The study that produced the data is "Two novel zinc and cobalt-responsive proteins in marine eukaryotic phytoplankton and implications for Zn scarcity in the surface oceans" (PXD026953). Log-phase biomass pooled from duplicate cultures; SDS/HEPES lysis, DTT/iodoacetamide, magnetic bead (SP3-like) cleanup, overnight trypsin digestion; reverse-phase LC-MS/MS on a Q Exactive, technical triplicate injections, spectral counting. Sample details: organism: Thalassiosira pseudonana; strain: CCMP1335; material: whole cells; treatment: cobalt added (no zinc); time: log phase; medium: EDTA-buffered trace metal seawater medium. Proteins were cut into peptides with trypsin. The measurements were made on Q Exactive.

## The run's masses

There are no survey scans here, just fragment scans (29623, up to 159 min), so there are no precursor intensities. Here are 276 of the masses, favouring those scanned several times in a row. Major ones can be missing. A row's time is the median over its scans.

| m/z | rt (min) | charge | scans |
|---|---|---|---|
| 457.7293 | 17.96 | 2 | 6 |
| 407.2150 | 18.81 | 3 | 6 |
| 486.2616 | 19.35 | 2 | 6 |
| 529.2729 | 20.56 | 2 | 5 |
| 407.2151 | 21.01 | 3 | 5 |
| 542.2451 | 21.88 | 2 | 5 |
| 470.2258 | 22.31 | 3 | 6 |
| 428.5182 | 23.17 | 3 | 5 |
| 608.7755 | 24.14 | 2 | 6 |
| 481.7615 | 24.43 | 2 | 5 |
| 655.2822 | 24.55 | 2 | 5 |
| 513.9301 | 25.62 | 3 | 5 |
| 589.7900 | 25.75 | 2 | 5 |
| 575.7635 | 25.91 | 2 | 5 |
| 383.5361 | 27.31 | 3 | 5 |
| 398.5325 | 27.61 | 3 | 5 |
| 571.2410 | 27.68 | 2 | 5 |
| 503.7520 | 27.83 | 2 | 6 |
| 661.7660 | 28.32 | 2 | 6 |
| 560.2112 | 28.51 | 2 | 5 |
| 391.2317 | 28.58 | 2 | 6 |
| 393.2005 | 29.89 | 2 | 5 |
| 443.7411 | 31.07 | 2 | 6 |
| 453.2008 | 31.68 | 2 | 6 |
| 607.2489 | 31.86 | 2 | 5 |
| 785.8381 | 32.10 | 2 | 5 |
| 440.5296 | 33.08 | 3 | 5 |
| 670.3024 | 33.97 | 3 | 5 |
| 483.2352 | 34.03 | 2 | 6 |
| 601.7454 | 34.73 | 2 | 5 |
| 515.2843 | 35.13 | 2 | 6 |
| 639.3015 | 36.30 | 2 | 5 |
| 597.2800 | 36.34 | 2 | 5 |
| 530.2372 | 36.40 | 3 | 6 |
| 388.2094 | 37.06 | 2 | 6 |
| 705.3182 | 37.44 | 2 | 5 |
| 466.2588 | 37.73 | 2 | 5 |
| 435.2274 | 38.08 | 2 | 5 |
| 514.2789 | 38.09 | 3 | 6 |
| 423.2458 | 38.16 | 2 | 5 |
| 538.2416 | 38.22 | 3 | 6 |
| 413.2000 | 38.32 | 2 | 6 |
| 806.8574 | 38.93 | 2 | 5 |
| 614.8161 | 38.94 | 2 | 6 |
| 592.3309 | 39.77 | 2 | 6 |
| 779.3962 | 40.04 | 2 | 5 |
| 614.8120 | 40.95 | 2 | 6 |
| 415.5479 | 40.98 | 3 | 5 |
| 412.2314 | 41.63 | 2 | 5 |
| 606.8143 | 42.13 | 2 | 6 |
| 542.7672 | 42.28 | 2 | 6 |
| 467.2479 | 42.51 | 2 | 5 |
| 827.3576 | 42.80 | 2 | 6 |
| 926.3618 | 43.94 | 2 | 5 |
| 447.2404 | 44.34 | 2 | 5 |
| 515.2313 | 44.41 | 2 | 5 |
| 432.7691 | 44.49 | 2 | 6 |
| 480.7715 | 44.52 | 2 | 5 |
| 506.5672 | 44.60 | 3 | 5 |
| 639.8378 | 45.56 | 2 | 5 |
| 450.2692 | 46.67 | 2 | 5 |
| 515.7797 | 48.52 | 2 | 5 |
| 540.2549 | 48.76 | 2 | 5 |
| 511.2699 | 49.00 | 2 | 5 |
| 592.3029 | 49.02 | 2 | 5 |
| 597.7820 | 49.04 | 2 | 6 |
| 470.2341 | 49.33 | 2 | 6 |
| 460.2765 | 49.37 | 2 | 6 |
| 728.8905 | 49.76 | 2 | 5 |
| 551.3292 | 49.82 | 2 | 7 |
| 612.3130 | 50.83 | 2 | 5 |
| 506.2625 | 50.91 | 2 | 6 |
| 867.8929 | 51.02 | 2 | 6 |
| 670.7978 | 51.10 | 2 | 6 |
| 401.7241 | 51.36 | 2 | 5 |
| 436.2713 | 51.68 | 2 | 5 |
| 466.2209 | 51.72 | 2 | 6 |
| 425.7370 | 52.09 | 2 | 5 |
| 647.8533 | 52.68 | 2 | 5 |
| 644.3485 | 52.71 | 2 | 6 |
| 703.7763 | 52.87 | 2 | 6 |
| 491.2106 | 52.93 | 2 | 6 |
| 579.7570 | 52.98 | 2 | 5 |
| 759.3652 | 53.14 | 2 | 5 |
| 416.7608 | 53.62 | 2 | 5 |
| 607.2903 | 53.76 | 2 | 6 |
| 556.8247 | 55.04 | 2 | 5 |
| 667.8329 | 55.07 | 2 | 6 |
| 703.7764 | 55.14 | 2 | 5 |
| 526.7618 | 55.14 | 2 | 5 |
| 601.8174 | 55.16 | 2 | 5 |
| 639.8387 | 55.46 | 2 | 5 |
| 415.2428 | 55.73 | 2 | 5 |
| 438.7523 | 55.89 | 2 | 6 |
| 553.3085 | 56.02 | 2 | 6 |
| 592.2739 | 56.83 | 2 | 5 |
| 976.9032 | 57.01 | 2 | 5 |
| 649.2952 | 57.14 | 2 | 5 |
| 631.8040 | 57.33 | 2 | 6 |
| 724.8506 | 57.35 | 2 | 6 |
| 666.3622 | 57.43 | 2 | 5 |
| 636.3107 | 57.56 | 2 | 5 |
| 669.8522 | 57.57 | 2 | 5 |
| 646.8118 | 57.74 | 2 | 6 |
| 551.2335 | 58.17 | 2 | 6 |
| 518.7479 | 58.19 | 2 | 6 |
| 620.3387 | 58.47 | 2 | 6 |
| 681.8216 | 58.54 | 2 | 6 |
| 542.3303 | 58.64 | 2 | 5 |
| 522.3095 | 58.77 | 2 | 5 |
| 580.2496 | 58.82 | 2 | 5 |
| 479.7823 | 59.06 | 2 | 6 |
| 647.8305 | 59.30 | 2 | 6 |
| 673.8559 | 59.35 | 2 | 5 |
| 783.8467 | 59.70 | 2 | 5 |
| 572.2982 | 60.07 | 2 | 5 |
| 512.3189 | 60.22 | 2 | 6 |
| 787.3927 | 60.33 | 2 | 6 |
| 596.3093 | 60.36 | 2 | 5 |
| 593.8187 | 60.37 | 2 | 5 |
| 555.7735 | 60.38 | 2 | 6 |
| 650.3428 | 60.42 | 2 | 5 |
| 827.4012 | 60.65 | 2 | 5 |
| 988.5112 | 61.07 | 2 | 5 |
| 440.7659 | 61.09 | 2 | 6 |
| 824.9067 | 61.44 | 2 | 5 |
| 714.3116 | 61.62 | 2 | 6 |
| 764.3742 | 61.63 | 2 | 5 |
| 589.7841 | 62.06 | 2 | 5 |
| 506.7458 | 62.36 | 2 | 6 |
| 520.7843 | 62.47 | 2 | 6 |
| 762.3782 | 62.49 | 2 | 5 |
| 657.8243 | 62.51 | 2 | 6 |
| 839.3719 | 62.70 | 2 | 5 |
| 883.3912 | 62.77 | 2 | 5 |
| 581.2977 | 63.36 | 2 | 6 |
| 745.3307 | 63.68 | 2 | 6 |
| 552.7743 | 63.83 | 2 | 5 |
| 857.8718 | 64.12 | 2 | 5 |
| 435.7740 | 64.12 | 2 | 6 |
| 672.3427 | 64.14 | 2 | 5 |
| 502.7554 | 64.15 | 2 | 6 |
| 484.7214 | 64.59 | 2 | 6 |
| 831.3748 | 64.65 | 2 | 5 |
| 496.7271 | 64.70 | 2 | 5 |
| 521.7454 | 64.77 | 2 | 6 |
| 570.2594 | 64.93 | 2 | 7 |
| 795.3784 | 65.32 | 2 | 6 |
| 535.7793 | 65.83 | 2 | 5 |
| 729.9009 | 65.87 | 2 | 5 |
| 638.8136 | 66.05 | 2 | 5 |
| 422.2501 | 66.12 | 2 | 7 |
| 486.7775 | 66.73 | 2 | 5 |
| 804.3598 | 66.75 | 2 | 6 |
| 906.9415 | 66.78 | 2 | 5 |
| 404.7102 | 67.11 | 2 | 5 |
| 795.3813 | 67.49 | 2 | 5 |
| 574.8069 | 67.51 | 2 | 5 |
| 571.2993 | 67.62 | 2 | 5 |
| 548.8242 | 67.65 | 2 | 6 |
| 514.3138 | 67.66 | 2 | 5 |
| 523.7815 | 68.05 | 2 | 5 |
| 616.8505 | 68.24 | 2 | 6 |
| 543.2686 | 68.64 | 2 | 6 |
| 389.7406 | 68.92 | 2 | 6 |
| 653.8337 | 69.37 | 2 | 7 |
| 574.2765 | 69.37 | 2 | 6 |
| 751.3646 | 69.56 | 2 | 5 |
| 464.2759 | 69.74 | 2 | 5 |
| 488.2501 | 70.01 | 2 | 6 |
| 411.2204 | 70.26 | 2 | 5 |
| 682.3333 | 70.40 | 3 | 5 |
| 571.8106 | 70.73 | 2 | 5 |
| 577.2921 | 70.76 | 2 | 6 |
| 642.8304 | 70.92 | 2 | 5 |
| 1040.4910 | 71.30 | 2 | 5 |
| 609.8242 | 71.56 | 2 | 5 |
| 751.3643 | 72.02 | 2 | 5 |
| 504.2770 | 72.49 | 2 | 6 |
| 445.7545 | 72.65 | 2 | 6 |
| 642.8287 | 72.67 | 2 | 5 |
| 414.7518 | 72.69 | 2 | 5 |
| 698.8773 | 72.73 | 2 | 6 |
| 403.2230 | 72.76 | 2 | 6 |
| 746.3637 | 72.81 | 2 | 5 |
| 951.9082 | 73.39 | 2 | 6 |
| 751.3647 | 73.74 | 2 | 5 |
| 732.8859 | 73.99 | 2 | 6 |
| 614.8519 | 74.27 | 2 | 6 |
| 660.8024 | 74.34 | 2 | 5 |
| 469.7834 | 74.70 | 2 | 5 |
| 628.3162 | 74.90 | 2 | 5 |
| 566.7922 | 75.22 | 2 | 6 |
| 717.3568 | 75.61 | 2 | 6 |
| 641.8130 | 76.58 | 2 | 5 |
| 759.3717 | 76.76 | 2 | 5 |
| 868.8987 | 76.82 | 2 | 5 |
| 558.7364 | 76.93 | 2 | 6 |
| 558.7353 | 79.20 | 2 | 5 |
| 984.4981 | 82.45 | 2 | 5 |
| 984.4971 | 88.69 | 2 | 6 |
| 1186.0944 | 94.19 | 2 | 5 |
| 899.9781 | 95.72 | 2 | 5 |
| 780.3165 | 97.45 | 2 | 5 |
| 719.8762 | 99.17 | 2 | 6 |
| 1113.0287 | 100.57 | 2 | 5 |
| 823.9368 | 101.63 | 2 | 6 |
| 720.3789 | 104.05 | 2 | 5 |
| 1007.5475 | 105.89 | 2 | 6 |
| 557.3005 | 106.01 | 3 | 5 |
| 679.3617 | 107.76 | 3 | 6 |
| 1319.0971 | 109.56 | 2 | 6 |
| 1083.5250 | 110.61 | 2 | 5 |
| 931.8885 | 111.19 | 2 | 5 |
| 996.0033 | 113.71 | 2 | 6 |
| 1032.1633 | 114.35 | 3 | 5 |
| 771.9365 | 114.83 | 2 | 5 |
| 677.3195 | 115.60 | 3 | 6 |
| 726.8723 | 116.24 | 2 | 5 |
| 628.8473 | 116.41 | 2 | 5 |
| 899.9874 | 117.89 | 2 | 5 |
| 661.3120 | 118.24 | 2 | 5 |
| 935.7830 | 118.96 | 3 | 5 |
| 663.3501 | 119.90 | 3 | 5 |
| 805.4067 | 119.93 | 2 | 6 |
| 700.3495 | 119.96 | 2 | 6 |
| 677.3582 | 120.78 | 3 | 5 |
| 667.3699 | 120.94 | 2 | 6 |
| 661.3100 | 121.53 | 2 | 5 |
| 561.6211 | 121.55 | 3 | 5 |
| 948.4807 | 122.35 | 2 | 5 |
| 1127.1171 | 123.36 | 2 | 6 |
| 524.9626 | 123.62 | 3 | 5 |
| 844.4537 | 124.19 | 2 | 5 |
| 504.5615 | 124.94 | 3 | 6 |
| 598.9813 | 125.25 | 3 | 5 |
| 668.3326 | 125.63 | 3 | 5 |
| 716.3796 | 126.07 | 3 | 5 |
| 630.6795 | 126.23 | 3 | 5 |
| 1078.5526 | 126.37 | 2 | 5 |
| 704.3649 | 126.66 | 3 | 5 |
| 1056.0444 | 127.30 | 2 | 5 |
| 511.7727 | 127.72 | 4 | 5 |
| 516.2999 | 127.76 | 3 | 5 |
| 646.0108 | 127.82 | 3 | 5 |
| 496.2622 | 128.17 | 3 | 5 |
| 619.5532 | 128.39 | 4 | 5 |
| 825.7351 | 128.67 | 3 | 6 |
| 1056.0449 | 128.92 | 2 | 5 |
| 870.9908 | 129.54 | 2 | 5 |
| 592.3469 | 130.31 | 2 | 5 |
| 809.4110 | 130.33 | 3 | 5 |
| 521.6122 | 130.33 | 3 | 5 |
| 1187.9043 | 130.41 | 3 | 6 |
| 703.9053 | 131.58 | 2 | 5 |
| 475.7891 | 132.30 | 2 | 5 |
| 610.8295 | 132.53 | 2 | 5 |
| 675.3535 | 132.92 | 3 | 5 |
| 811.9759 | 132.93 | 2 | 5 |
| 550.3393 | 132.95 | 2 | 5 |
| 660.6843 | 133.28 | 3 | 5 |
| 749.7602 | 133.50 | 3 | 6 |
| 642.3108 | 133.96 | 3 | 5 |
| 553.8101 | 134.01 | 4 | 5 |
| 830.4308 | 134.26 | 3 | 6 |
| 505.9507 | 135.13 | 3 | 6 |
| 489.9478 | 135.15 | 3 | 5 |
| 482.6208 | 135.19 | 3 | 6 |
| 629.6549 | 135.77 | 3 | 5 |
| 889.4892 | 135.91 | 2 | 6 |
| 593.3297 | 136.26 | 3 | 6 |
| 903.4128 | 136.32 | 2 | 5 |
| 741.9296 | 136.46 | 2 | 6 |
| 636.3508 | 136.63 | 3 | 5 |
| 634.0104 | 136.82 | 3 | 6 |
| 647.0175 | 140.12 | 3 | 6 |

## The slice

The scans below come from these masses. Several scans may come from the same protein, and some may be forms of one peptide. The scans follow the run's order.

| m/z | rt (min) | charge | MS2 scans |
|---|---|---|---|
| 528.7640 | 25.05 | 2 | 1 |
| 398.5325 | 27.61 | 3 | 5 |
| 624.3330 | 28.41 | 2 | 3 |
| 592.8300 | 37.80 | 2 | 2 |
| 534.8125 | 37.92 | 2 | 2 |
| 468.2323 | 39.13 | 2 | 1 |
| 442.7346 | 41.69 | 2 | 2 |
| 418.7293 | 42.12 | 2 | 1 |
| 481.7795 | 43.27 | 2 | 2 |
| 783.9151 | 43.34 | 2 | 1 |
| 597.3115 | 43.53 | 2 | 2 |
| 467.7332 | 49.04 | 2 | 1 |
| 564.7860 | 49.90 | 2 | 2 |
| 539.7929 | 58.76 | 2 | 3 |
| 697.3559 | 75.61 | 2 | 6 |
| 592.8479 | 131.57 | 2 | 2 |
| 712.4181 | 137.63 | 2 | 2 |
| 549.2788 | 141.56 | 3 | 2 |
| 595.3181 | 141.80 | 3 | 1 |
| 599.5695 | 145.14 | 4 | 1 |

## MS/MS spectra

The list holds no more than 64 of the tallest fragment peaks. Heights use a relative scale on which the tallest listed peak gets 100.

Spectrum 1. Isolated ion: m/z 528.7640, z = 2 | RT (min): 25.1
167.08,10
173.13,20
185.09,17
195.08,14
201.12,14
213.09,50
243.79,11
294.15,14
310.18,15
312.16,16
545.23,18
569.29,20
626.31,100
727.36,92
Identified fragments:
626.31	y_6
727.36	y_7
213.09	b_2-H2O
173.13	internal TV-CO
569.29	y_5
312.16	b_3-H2O
310.18	y_2
201.12	internal TV
Proposed sequence: ETVTGTGTYK
Confidence in the match: very likely
From: RNA helicase (THAPSDRAFT_21498, B8BVK5, Thalassiosira pseudonana)

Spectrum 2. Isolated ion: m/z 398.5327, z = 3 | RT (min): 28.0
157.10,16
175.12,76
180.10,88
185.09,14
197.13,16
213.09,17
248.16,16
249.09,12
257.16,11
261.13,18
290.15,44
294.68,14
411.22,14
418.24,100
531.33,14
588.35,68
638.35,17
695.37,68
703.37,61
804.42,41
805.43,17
Identified fragments:
418.24	y_3
175.12	y_1
588.35	y_5
703.37	y_6
290.15	y_2
804.42	y_7
261.13	b_2
197.13	b_2-CH4SO
294.68	y_5++
531.33	y_4
257.16	y_4-H2O++
Proposed sequence: LM[Oxidation]ETDGLKDR
Confidence in the match: near certain
From: Triose or hexose phosphate/phosphate translocator (Tpt2, B8C698, Thalassiosira pseudonana)

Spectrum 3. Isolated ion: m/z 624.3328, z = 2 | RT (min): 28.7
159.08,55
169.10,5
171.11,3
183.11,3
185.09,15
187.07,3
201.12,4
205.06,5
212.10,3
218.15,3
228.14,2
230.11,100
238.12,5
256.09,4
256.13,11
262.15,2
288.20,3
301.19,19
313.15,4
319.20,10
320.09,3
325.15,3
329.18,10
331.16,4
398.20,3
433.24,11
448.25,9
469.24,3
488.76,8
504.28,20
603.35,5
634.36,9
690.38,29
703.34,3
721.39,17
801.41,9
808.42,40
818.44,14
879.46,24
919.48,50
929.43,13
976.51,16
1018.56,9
Identified fragments:
230.11	b_3
159.08	b_2
919.48	y_9
690.38	y_7
504.28	y_5
301.19	y_3-H2O
818.44	y_8
433.24	y_4
329.18	b_4
319.20	y_3
1018.56	y_10
801.41	y_8-NH3
603.35	y_6
201.12	y_2-NH3
212.10	b_3-H2O
218.15	y_2
171.11	internal AV
228.14	internal GAV
Proposed sequence: TGAVTQSVANTAK
Confidence in the match: near certain
From: Triose or hexose phosphate/phosphate translocator (Tpt2, B8C698, Thalassiosira pseudonana)
Likely interfering peptide: ADSPASSSVSVSR, 2+, precursor 625.30. Ions: b_2 187.07, y_2 262.15, y_4 448.25, y_6 634.36, y_7 721.39, y_8 808.42, y_9 879.46, y_10 976.51

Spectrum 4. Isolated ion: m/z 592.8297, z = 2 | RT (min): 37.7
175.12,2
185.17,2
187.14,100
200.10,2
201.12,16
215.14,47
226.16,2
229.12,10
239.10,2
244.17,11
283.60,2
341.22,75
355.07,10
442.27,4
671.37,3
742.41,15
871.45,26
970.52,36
Identified fragments:
187.14	a_2
341.22	y_3
215.14	b_2
970.52	y_9
871.45	y_8
201.12	internal VE-CO
742.41	y_7
244.17	y_2
229.12	internal VE
442.27	y_4
671.37	y_6
226.16	y_2-H2O
200.10	internal AQ
Proposed sequence: TLVEAQTTPPK
Confidence in the match: near certain
From: ABC transporter (THAPSDRAFT_22526, B8C1N1, Thalassiosira pseudonana)

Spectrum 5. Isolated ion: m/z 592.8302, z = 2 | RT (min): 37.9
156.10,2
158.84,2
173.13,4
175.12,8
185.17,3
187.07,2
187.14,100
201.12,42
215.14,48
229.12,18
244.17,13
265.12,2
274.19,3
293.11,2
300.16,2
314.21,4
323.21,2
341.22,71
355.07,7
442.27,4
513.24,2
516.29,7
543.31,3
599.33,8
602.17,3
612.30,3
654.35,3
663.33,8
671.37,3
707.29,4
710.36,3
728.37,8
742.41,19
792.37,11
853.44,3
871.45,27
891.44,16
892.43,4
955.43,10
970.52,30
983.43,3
The same precursor as scan 4 and at about the same time. Recurring here: that scan's b_2, y_2, y_3, y_4, y_6, y_7, y_8 and y_9.
Identified fragments:
187.14	a_2
341.22	y_3
215.14	b_2
201.12	internal VE-CO
970.52	y_9
871.45	y_8
742.41	y_7
229.12	internal VE
244.17	y_2
314.21	b_3
442.27	y_4
671.37	y_6
543.31	y_5
853.44	y_8-H2O
654.35	y_6-NH3
323.21	y_3-H2O
300.16	internal VEA
Proposed sequence: TLVEAQTTPPK
Confidence in the match: near certain
From: ABC transporter (THAPSDRAFT_22526, B8C1N1, Thalassiosira pseudonana)

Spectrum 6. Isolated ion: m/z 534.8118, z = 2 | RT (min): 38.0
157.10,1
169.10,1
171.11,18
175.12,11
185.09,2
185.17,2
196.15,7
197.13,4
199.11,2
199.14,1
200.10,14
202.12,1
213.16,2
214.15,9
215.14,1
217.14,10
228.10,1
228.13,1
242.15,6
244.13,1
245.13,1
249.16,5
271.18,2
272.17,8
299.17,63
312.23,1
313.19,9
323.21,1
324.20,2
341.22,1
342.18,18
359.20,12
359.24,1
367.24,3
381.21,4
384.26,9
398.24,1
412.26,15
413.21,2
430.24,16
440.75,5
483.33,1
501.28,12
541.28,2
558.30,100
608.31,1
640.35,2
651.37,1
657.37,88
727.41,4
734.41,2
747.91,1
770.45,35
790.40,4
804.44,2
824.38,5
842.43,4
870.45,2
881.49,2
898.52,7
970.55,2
Identified fragments:
558.30	y_6
657.37	y_7
299.17	b_3
770.45	y_8
342.18	y_3-NH3
171.11	b_2
430.24	y_4
412.26	b_4
200.10	internal AQ
501.28	y_5
359.20	y_3
175.12	y_1
214.15	internal QI-CO
384.26	a_4
313.19	internal AQI
898.52	y_9
242.15	internal QI
440.75	y_9-H2O++
271.18	a_3
881.49	y_9-NH3
185.17	internal IV-CO
185.09	internal PS
213.16	internal IV
640.35	y_7-NH3
413.21	y_4-NH3
541.28	y_6-NH3
245.13	y_2-NH3
341.22	internal QIV
169.10	internal AP
398.24	internal QIVG
228.13	internal VGA
157.10	internal VG
Proposed sequence: VAQIVGAAPSR
Confidence in the match: near certain
From: NADH dehydrogenase (THAPSDRAFT_26002, B8C704, Thalassiosira pseudonana)

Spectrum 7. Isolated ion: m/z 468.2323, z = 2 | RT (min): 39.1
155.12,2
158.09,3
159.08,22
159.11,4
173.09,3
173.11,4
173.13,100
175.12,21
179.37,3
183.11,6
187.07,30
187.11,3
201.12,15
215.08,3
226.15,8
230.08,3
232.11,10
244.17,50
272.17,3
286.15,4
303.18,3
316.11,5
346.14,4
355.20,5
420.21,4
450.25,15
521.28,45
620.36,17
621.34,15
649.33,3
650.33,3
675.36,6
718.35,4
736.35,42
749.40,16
Identified fragments:
521.28	y_4
187.07	b_2
159.08	a_2
175.12	y_1
620.36	y_5
749.40	y_6
450.25	y_3
316.11	b_3
286.15	y_2-NH3
303.18	y_2
158.09	y_1-NH3
Proposed sequence: GEEVAFQR
Confidence in the match: near certain
From: ER membrane protein complex subunit 1 (THAPSDRAFT_24233, B8C9T9, Thalassiosira pseudonana)

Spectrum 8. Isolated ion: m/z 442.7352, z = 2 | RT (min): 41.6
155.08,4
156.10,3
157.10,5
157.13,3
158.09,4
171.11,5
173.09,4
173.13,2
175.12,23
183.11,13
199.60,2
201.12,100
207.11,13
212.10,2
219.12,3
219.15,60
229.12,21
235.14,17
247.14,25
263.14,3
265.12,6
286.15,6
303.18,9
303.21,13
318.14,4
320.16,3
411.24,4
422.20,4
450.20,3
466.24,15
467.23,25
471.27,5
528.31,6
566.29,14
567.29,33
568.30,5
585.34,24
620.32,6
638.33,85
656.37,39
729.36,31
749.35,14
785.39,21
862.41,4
Identified fragments:
638.33	y_6
219.15	a_2
567.29	y_5
247.14	b_2
175.12	y_1
785.39	y_7
466.24	y_4
303.18	y_3
620.32	y_6-H2O
265.12	internal TY
286.15	y_3-NH3
155.08	internal AT-H2O
173.09	internal AT
158.09	y_1-NH3
320.16	internal FAT
Proposed sequence: VFATYAGR
Confidence in the match: near certain
From: Ubiquitin-like domain-containing protein (THAPSDRAFT_33780, B8BZG8, Thalassiosira pseudonana)

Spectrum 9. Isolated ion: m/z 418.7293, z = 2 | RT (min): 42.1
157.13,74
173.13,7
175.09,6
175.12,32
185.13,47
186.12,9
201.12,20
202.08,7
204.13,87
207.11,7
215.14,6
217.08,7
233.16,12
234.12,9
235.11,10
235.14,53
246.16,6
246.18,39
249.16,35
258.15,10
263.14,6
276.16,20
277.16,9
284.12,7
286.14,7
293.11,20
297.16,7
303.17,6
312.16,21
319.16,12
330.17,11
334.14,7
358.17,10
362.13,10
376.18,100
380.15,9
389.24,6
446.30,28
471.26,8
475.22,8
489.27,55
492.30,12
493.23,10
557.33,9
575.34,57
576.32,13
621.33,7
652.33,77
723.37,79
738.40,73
Identified fragments:
376.18	y_4
204.13	y_2
723.37	y_7
652.33	y_6
157.13	a_2
489.27	y_5
185.13	b_2
249.16	internal YI-CO
319.16	y_3
235.11	internal AY
358.17	y_4-H2O
186.12	y_2-H2O
277.16	internal YI
471.26	y_5-H2O
286.14	internal IGD
207.11	internal AY-CO
Proposed sequence: IAYIGDGK
Confidence in the match: near certain
From: ABC transporter (THAPSDRAFT_22526, B8C1N1, Thalassiosira pseudonana)

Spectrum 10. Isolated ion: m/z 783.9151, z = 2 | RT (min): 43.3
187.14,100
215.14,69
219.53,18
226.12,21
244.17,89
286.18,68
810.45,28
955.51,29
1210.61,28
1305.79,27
Identified fragments:
187.14	a_2
244.17	y_2
215.14	b_2
286.18	b_3
1210.61	y_13
810.45	y_8
Proposed sequence: TLAAANASGPNAANVPK
Confidence in the match: very likely
From: Uncharacterized protein (THAPSDRAFT_10560, B8CDW0, Thalassiosira pseudonana)

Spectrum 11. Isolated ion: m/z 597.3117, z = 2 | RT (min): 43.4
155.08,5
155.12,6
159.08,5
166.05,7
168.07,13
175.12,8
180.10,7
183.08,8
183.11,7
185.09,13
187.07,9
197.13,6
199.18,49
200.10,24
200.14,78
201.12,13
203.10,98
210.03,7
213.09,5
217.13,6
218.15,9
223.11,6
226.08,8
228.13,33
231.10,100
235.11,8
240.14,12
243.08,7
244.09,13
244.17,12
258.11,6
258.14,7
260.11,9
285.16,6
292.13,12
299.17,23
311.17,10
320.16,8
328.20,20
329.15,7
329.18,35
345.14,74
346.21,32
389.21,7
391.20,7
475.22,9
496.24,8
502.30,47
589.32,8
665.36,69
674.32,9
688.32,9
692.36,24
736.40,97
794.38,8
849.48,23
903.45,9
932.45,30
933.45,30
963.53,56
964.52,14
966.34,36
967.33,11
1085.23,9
Identified fragments:
231.10	b_2
203.10	a_2
736.40	y_7
200.14	y_2-H2O
345.14	b_3
665.36	y_6
963.53	y_9
502.30	y_5
329.18	y_3-NH3
228.13	internal NI
346.21	y_3
200.10	internal QA
299.17	internal NIA
849.48	y_8
328.20	y_3-H2O
201.12	y_2-NH3
244.09	internal EN
292.13	internal AYG
218.15	y_2
674.32	b_6-H2O
235.11	internal AY
226.08	internal EN-H2O
320.16	internal YGV
391.20	internal AYGV
285.16	internal GVQ
213.09	b_2-H2O
Proposed sequence: TENIAYGVQAK
Confidence in the match: near certain
From: Beta subunit of tetrameric clathrin adaptor complex AP1 (APB1, B8C7W7, Thalassiosira pseudonana)

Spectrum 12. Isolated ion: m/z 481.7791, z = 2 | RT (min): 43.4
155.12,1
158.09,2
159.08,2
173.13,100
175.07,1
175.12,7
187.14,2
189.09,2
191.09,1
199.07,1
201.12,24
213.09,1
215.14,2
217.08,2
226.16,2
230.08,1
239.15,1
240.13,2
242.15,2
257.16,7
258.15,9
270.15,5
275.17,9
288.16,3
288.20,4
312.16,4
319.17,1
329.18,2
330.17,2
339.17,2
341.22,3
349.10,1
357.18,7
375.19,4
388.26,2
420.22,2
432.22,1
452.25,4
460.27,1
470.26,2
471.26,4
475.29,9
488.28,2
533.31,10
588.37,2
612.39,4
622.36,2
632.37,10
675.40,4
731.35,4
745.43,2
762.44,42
Identified fragments:
173.13	a_2
762.44	y_7
201.12	b_2
475.29	y_4
258.15	y_2-NH3
275.17	y_2
357.18	b_4-H2O
257.16	y_2-H2O
270.15	b_3-H2O
375.19	b_4
675.40	y_6
288.16	b_3
388.26	y_3
588.37	y_5
470.26	b_5-H2O
329.18	internal SLQ
242.15	internal LQ
488.28	b_5
175.07	internal SS
Proposed sequence: TVSSLSLQK
Confidence in the match: near certain
From: ABC transporter (THAPSDRAFT_22526, B8C1N1, Thalassiosira pseudonana)

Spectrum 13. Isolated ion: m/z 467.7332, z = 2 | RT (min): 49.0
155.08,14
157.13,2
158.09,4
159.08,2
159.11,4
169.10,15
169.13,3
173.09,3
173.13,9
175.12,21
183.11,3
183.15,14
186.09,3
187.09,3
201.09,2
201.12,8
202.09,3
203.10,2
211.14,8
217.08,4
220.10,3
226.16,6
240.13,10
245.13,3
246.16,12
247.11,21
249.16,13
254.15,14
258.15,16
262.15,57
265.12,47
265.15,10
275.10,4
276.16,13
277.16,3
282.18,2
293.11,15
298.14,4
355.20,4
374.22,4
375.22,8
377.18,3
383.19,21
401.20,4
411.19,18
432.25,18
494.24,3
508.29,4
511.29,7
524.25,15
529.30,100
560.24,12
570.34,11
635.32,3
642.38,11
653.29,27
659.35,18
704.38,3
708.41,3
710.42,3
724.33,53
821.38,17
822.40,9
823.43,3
Identified fragments:
262.15	y_2
724.33	y_6
653.29	y_5
175.12	y_1
411.19	y_7++
821.38	y_7
524.25	y_4
183.15	a_2
560.24	internal PAEFD
211.14	b_2
298.14	internal PAE
158.09	y_1-NH3
245.13	y_2-NH3
377.18	y_3
282.18	b_3
Proposed sequence: LPAEFDSR
Confidence in the match: near certain
From: 26S proteasome ATPase regulatory subunit (RPT5, B8C5K0, Thalassiosira pseudonana)

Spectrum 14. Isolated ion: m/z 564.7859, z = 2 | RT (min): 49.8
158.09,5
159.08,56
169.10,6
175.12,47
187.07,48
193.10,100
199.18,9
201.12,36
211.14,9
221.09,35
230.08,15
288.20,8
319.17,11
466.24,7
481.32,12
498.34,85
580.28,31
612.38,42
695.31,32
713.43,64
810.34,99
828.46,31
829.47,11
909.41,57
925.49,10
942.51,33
Identified fragments:
498.34	y_4
713.43	y_6
159.08	a_2
187.07	b_2
175.12	y_1
612.38	y_5
942.51	y_8
828.46	y_7
230.08	internal ND
481.32	y_4-NH3
925.49	y_8-NH3
211.14	internal PL
288.20	y_2
158.09	y_1-NH3
Proposed sequence: DANDTNPLIR
Confidence in the match: near certain
From: Beta subunit of tetrameric clathrin adaptor complex AP1 (APB1, B8C7W7, Thalassiosira pseudonana)

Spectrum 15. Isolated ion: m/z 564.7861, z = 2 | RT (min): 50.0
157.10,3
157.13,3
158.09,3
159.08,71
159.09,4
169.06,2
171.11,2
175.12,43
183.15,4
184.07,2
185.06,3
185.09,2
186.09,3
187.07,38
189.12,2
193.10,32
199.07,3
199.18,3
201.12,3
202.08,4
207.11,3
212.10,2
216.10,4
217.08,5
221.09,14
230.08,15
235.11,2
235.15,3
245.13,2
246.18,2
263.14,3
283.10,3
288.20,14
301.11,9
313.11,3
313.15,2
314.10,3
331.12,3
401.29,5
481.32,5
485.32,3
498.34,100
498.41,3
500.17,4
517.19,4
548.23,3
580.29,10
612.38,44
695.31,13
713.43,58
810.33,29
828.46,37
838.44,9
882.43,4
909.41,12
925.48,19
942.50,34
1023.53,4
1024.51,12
The same precursor as scan 14 and at about the same time. Recurring here: that scan's b_2, y_1, y_2, y_4, y_5, y_6, y_7 and y_8.
Identified fragments:
498.34	y_4
159.08	a_2
713.43	y_6
612.38	y_5
175.12	y_1
187.07	b_2
828.46	y_7
942.50	y_8
925.48	y_8-NH3
230.08	internal ND
288.20	y_2
301.11	b_3
481.32	y_4-NH3
401.29	y_3
217.08	internal DT
202.08	internal ND-CO
500.17	b_5-NH3
216.10	internal TN
517.19	b_5
313.11	internal NDT-H2O
283.10	b_3-H2O
199.07	internal DT-H2O
186.09	internal AN
331.12	internal NDT
158.09	y_1-NH3
313.15	internal TNP
212.10	internal NP
169.06	b_2-H2O
Proposed sequence: DANDTNPLIR
Confidence in the match: near certain
From: Beta subunit of tetrameric clathrin adaptor complex AP1 (APB1, B8C7W7, Thalassiosira pseudonana)

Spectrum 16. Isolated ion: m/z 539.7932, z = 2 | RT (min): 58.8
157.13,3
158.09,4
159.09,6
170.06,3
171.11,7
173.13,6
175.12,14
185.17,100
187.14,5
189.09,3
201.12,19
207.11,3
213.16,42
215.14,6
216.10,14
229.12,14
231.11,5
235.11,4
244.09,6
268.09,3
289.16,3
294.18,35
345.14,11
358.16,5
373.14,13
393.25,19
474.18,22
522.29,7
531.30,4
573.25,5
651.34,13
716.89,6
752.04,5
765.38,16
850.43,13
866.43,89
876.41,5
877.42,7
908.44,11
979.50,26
Identified fragments:
185.17	a_2
866.43	y_7
213.16	b_2
294.18	y_2
474.18	internal TNEE
201.12	internal EV-CO
393.25	y_3
765.38	y_6
229.12	internal EV
216.10	internal TN
373.14	internal NEE
651.34	y_5
345.14	internal TNE
522.29	y_4
215.14	internal LT
244.09	internal NE
358.16	internal EEV
187.14	internal LT-CO
Proposed sequence: VLTNEEVFK
Confidence in the match: near certain
From: AMP-dependent synthetase/ligase domain-containing protein (THAPSDRAFT_1880, B8BS70, Thalassiosira pseudonana)

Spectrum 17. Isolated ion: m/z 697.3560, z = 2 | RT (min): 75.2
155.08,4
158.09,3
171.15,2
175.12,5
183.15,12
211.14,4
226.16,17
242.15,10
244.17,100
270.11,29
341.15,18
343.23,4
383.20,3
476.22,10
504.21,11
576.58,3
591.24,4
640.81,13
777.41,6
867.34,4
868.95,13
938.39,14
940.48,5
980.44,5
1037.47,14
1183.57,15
Identified fragments:
244.17	y_2
270.11	internal PGD
341.15	internal PGDA
226.16	y_2-H2O
1183.57	y_11
640.81	y_12++
183.15	a_2
504.21	internal PGDAY
777.41	y_7
940.48	y_8
980.44	b_9
155.08	internal PG
211.14	b_2
591.24	internal PGDAYS
343.23	y_3
383.20	b_4
Proposed sequence: IPGDAYSFEAVPK
Confidence in the match: near certain
From: Chlorophyll a-b binding protein, chloroplastic (THAPSDRAFT_bd1160, B8LE60, Thalassiosira pseudonana)

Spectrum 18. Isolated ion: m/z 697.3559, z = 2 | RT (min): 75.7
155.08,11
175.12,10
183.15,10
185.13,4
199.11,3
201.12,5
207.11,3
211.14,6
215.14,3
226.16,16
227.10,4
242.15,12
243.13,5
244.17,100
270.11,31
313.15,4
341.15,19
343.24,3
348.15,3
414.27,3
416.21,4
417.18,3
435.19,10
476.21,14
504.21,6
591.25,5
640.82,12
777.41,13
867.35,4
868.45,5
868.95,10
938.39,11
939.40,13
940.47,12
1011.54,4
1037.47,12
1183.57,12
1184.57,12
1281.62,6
The same precursor as scan 17. The peaks in common include that scan's b_2, y_2, y_3, y_7, y_8, y_11 and y_12++.
Identified fragments:
244.17	y_2
270.11	internal PGD
341.15	internal PGDA
226.16	y_2-H2O
777.41	y_7
640.82	y_12++
940.47	y_8
1184.57	y_11 13C
1183.57	y_11
155.08	internal PG
435.19	internal SFEA
183.15	a_2
504.21	internal PGDAY
211.14	b_2
414.27	y_4
348.15	internal FEA
343.24	y_3
Proposed sequence: IPGDAYSFEAVPK
Confidence in the match: near certain
From: Chlorophyll a-b binding protein, chloroplastic (THAPSDRAFT_bd1160, B8LE60, Thalassiosira pseudonana)

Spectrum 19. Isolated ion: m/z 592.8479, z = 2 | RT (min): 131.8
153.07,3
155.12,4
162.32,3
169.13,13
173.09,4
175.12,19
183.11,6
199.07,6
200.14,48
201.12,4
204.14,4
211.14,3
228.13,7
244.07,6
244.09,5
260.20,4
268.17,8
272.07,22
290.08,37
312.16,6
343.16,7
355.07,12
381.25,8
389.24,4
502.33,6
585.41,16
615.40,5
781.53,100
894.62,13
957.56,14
Identified fragments:
200.14	a_2
957.56	y_8
343.16	b_3
228.13	b_2
502.33	y_4
615.40	y_5
260.20	y_2
389.24	y_3
Proposed sequence: NIDQVLLELK
Confidence in the match: near certain
From: Beta subunit of tetrameric clathrin adaptor complex AP1 (APB1, B8C7W7, Thalassiosira pseudonana)

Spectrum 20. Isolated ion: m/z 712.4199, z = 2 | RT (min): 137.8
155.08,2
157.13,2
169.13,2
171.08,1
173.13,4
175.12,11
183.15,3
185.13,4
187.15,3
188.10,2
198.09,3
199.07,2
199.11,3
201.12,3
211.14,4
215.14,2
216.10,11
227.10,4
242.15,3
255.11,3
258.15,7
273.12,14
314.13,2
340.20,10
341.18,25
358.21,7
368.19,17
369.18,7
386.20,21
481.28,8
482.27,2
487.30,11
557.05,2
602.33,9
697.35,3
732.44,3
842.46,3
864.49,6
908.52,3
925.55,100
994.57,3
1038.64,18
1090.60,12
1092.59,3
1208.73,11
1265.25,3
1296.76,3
Identified fragments:
925.55	y_8
386.20	b_4
1038.64	y_9
368.19	b_4-H2O
273.12	b_3
487.30	y_4
216.10	b_2
175.12	y_1
1208.73	y_11
602.33	y_5
481.28	b_5-H2O
358.21	y_6++
258.15	internal SGI
369.18	b_4-NH3
185.13	internal LA
211.14	internal IP
908.52	y_8-NH3
255.11	b_3-H2O
183.15	internal IP-CO
198.09	b_2-H2O
157.13	internal LA-CO
199.07	b_2-NH3
188.10	a_2
Proposed sequence: QSGIIPLLDLAQR
Confidence in the match: near certain
From: NADH dehydrogenase (THAPSDRAFT_26002, B8C704, Thalassiosira pseudonana)

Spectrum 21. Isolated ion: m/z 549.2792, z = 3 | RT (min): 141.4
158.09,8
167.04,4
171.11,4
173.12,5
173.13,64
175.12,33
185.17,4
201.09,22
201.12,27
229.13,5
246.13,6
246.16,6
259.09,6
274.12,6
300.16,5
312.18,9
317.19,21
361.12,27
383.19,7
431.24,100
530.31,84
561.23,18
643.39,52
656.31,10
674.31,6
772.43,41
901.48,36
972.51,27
Identified fragments:
431.24	y_4
530.31	y_5
173.13	a_2
643.39	y_6
772.43	y_7
901.48	y_8
175.12	y_1
361.12	internal AEC[Carbamidomethyl]
972.51	y_9
201.12	b_2
201.09	internal AE
317.19	y_3
561.23	b_5
656.31	b_6-H2O
158.09	y_1-NH3
383.19	b_4-H2O
259.09	internal EE
246.13	internal C[Carbamidomethyl]L-CO
246.16	y_2
274.12	internal C[Carbamidomethyl]L
229.13	y_2-NH3
171.11	internal VA
Proposed sequence: TVAEC[Carbamidomethyl]LAEELVNAAR
Confidence in the match: near certain
From: RS5, ribosomal protein 5 (RS5, B8CC69, Thalassiosira pseudonana)

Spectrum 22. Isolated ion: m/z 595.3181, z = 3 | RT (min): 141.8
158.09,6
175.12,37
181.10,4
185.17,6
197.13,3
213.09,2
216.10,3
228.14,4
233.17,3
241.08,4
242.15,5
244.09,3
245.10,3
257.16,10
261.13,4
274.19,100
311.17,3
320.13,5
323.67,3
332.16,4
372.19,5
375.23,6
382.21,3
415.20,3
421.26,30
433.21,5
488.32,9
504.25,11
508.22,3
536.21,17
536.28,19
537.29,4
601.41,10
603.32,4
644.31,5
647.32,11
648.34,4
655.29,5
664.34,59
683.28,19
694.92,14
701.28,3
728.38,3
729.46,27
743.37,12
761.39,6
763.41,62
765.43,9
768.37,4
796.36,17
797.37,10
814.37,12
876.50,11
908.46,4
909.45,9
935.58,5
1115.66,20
Identified fragments:
274.19	y_2
763.41	y_6
664.34	y_5
175.12	y_1
421.26	y_3
536.28	y_4
743.37	b_8-H2O
647.32	y_5-NH3
504.25	b_5
876.50	y_7
257.16	y_2-NH3
761.39	b_8
158.09	y_1-NH3
320.13	b_3
433.21	b_4
332.16	internal AM[Oxidation]L
603.32	b_6
228.14	internal VQ
908.46	b_9
261.13	internal M[Oxidation]L
323.67	y_5-H2O++
382.21	y_6++
244.09	internal QD
415.20	b_4-H2O
216.10	internal QD-CO
Proposed sequence: TAM[Oxidation]LAVTGFIVQDFVR
Confidence in the match: near certain
From: Chlorophyll a-b binding protein, chloroplastic (THAPSDRAFT_bd1160, B8LE60, Thalassiosira pseudonana)

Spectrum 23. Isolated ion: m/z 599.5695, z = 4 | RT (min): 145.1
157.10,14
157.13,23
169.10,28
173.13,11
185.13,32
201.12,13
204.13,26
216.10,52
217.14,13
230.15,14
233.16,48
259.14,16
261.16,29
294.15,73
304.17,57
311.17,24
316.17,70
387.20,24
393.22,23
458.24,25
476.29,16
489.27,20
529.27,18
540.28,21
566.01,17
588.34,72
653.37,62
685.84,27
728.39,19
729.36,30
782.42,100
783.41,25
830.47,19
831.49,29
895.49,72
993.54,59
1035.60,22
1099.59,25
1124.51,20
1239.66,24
Identified fragments:
588.34	y_6
993.54	y_9
729.36	b_8
1239.66	y_11
830.47	y_8
201.12	y_2-NH3
Proposed sequence: AAEPAFAAVLSQFVYNKPVSSAK
Confidence in the match: toss-up
From: Triose or hexose phosphate/phosphate translocator (Tpt2, B8C698, Thalassiosira pseudonana), if the peptide is right

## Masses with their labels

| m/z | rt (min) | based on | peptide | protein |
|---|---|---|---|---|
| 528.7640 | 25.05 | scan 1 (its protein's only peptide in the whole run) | ETVTGTGTYK | RNA helicase (B8BVK5) (rests on one peptide) |
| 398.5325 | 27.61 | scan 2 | LM[Oxidation]ETDGLKDR | Tpt2 |
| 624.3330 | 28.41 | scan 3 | TGAVTQSVANTAK | Tpt2 |
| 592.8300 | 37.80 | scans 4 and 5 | TLVEAQTTPPK | ABC transporter (B8C1N1) |
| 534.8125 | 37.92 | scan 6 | VAQIVGAAPSR | NADH dehydrogenase (B8C704) |
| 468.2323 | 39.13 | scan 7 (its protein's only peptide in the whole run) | GEEVAFQR | ER membrane protein complex subunit 1 (B8C9T9) (rests on one peptide) |
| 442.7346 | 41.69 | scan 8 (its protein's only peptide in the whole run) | VFATYAGR | Ubiquitin-like domain-containing protein (B8BZG8) (rests on one peptide) |
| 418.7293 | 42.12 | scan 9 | IAYIGDGK | ABC transporter (B8C1N1) |
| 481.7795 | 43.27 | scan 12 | TVSSLSLQK | ABC transporter (B8C1N1) |
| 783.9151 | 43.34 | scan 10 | TLAAANASGPNAANVPK | Uncharacterized protein (B8CDW0) |
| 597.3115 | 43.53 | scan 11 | TENIAYGVQAK | APB1 |
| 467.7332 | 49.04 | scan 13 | LPAEFDSR | RPT5 |
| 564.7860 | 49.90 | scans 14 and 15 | DANDTNPLIR | APB1 |
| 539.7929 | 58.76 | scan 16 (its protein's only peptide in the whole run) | VLTNEEVFK | AMP-dependent synthetase/ligase domain-containing protein (B8BS70) (rests on one peptide) |
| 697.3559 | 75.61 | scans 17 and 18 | IPGDAYSFEAVPK | Chlorophyll a-b binding protein, chloroplastic (B8LE60) |
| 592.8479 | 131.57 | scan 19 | NIDQVLLELK | APB1 |
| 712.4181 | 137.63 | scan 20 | QSGIIPLLDLAQR | NADH dehydrogenase (B8C704) |
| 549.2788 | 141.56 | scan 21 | TVAEC[Carbamidomethyl]LAEELVNAAR | RS5 |
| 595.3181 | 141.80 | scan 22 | TAM[Oxidation]LAVTGFIVQDFVR | Chlorophyll a-b binding protein, chloroplastic (B8LE60) |
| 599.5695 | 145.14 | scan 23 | AAEPAFAAVLSQFVYNKPVSSAK (uncertain) | Tpt2, if the peptide is right |

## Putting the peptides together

- Scans 2 and 3: 2 peptides of Triose or hexose phosphate/phosphate translocator (Tpt2, B8C698, Thalassiosira pseudonana). These scans cover residues 260-269 and 338-350 of its 399 residues. Scan 23 may belong here too.
- Scans 4, 5, 9 and 12: 3 peptides of ABC transporter (THAPSDRAFT_22526, B8C1N1, Thalassiosira pseudonana). These scans cover residues 708-718, 963-970 and 1270-1278 of its 1409 residues.
- Scans 6 and 20: 2 peptides of NADH dehydrogenase (THAPSDRAFT_26002, B8C704, Thalassiosira pseudonana). These scans cover residues 68-80 and 94-104 of its 261 residues.
- Scans 11, 14, 15 and 19: 3 peptides of Beta subunit of tetrameric clathrin adaptor complex AP1 (APB1, B8C7W7, Thalassiosira pseudonana). These scans cover residues 104-113, 363-372 and 900-910 of its 920 residues.
- Scans 17, 18 and 22: 2 peptides of Chlorophyll a-b binding protein, chloroplastic (THAPSDRAFT_bd1160, B8LE60, Thalassiosira pseudonana). These scans cover residues 10-38 of its 131 residues.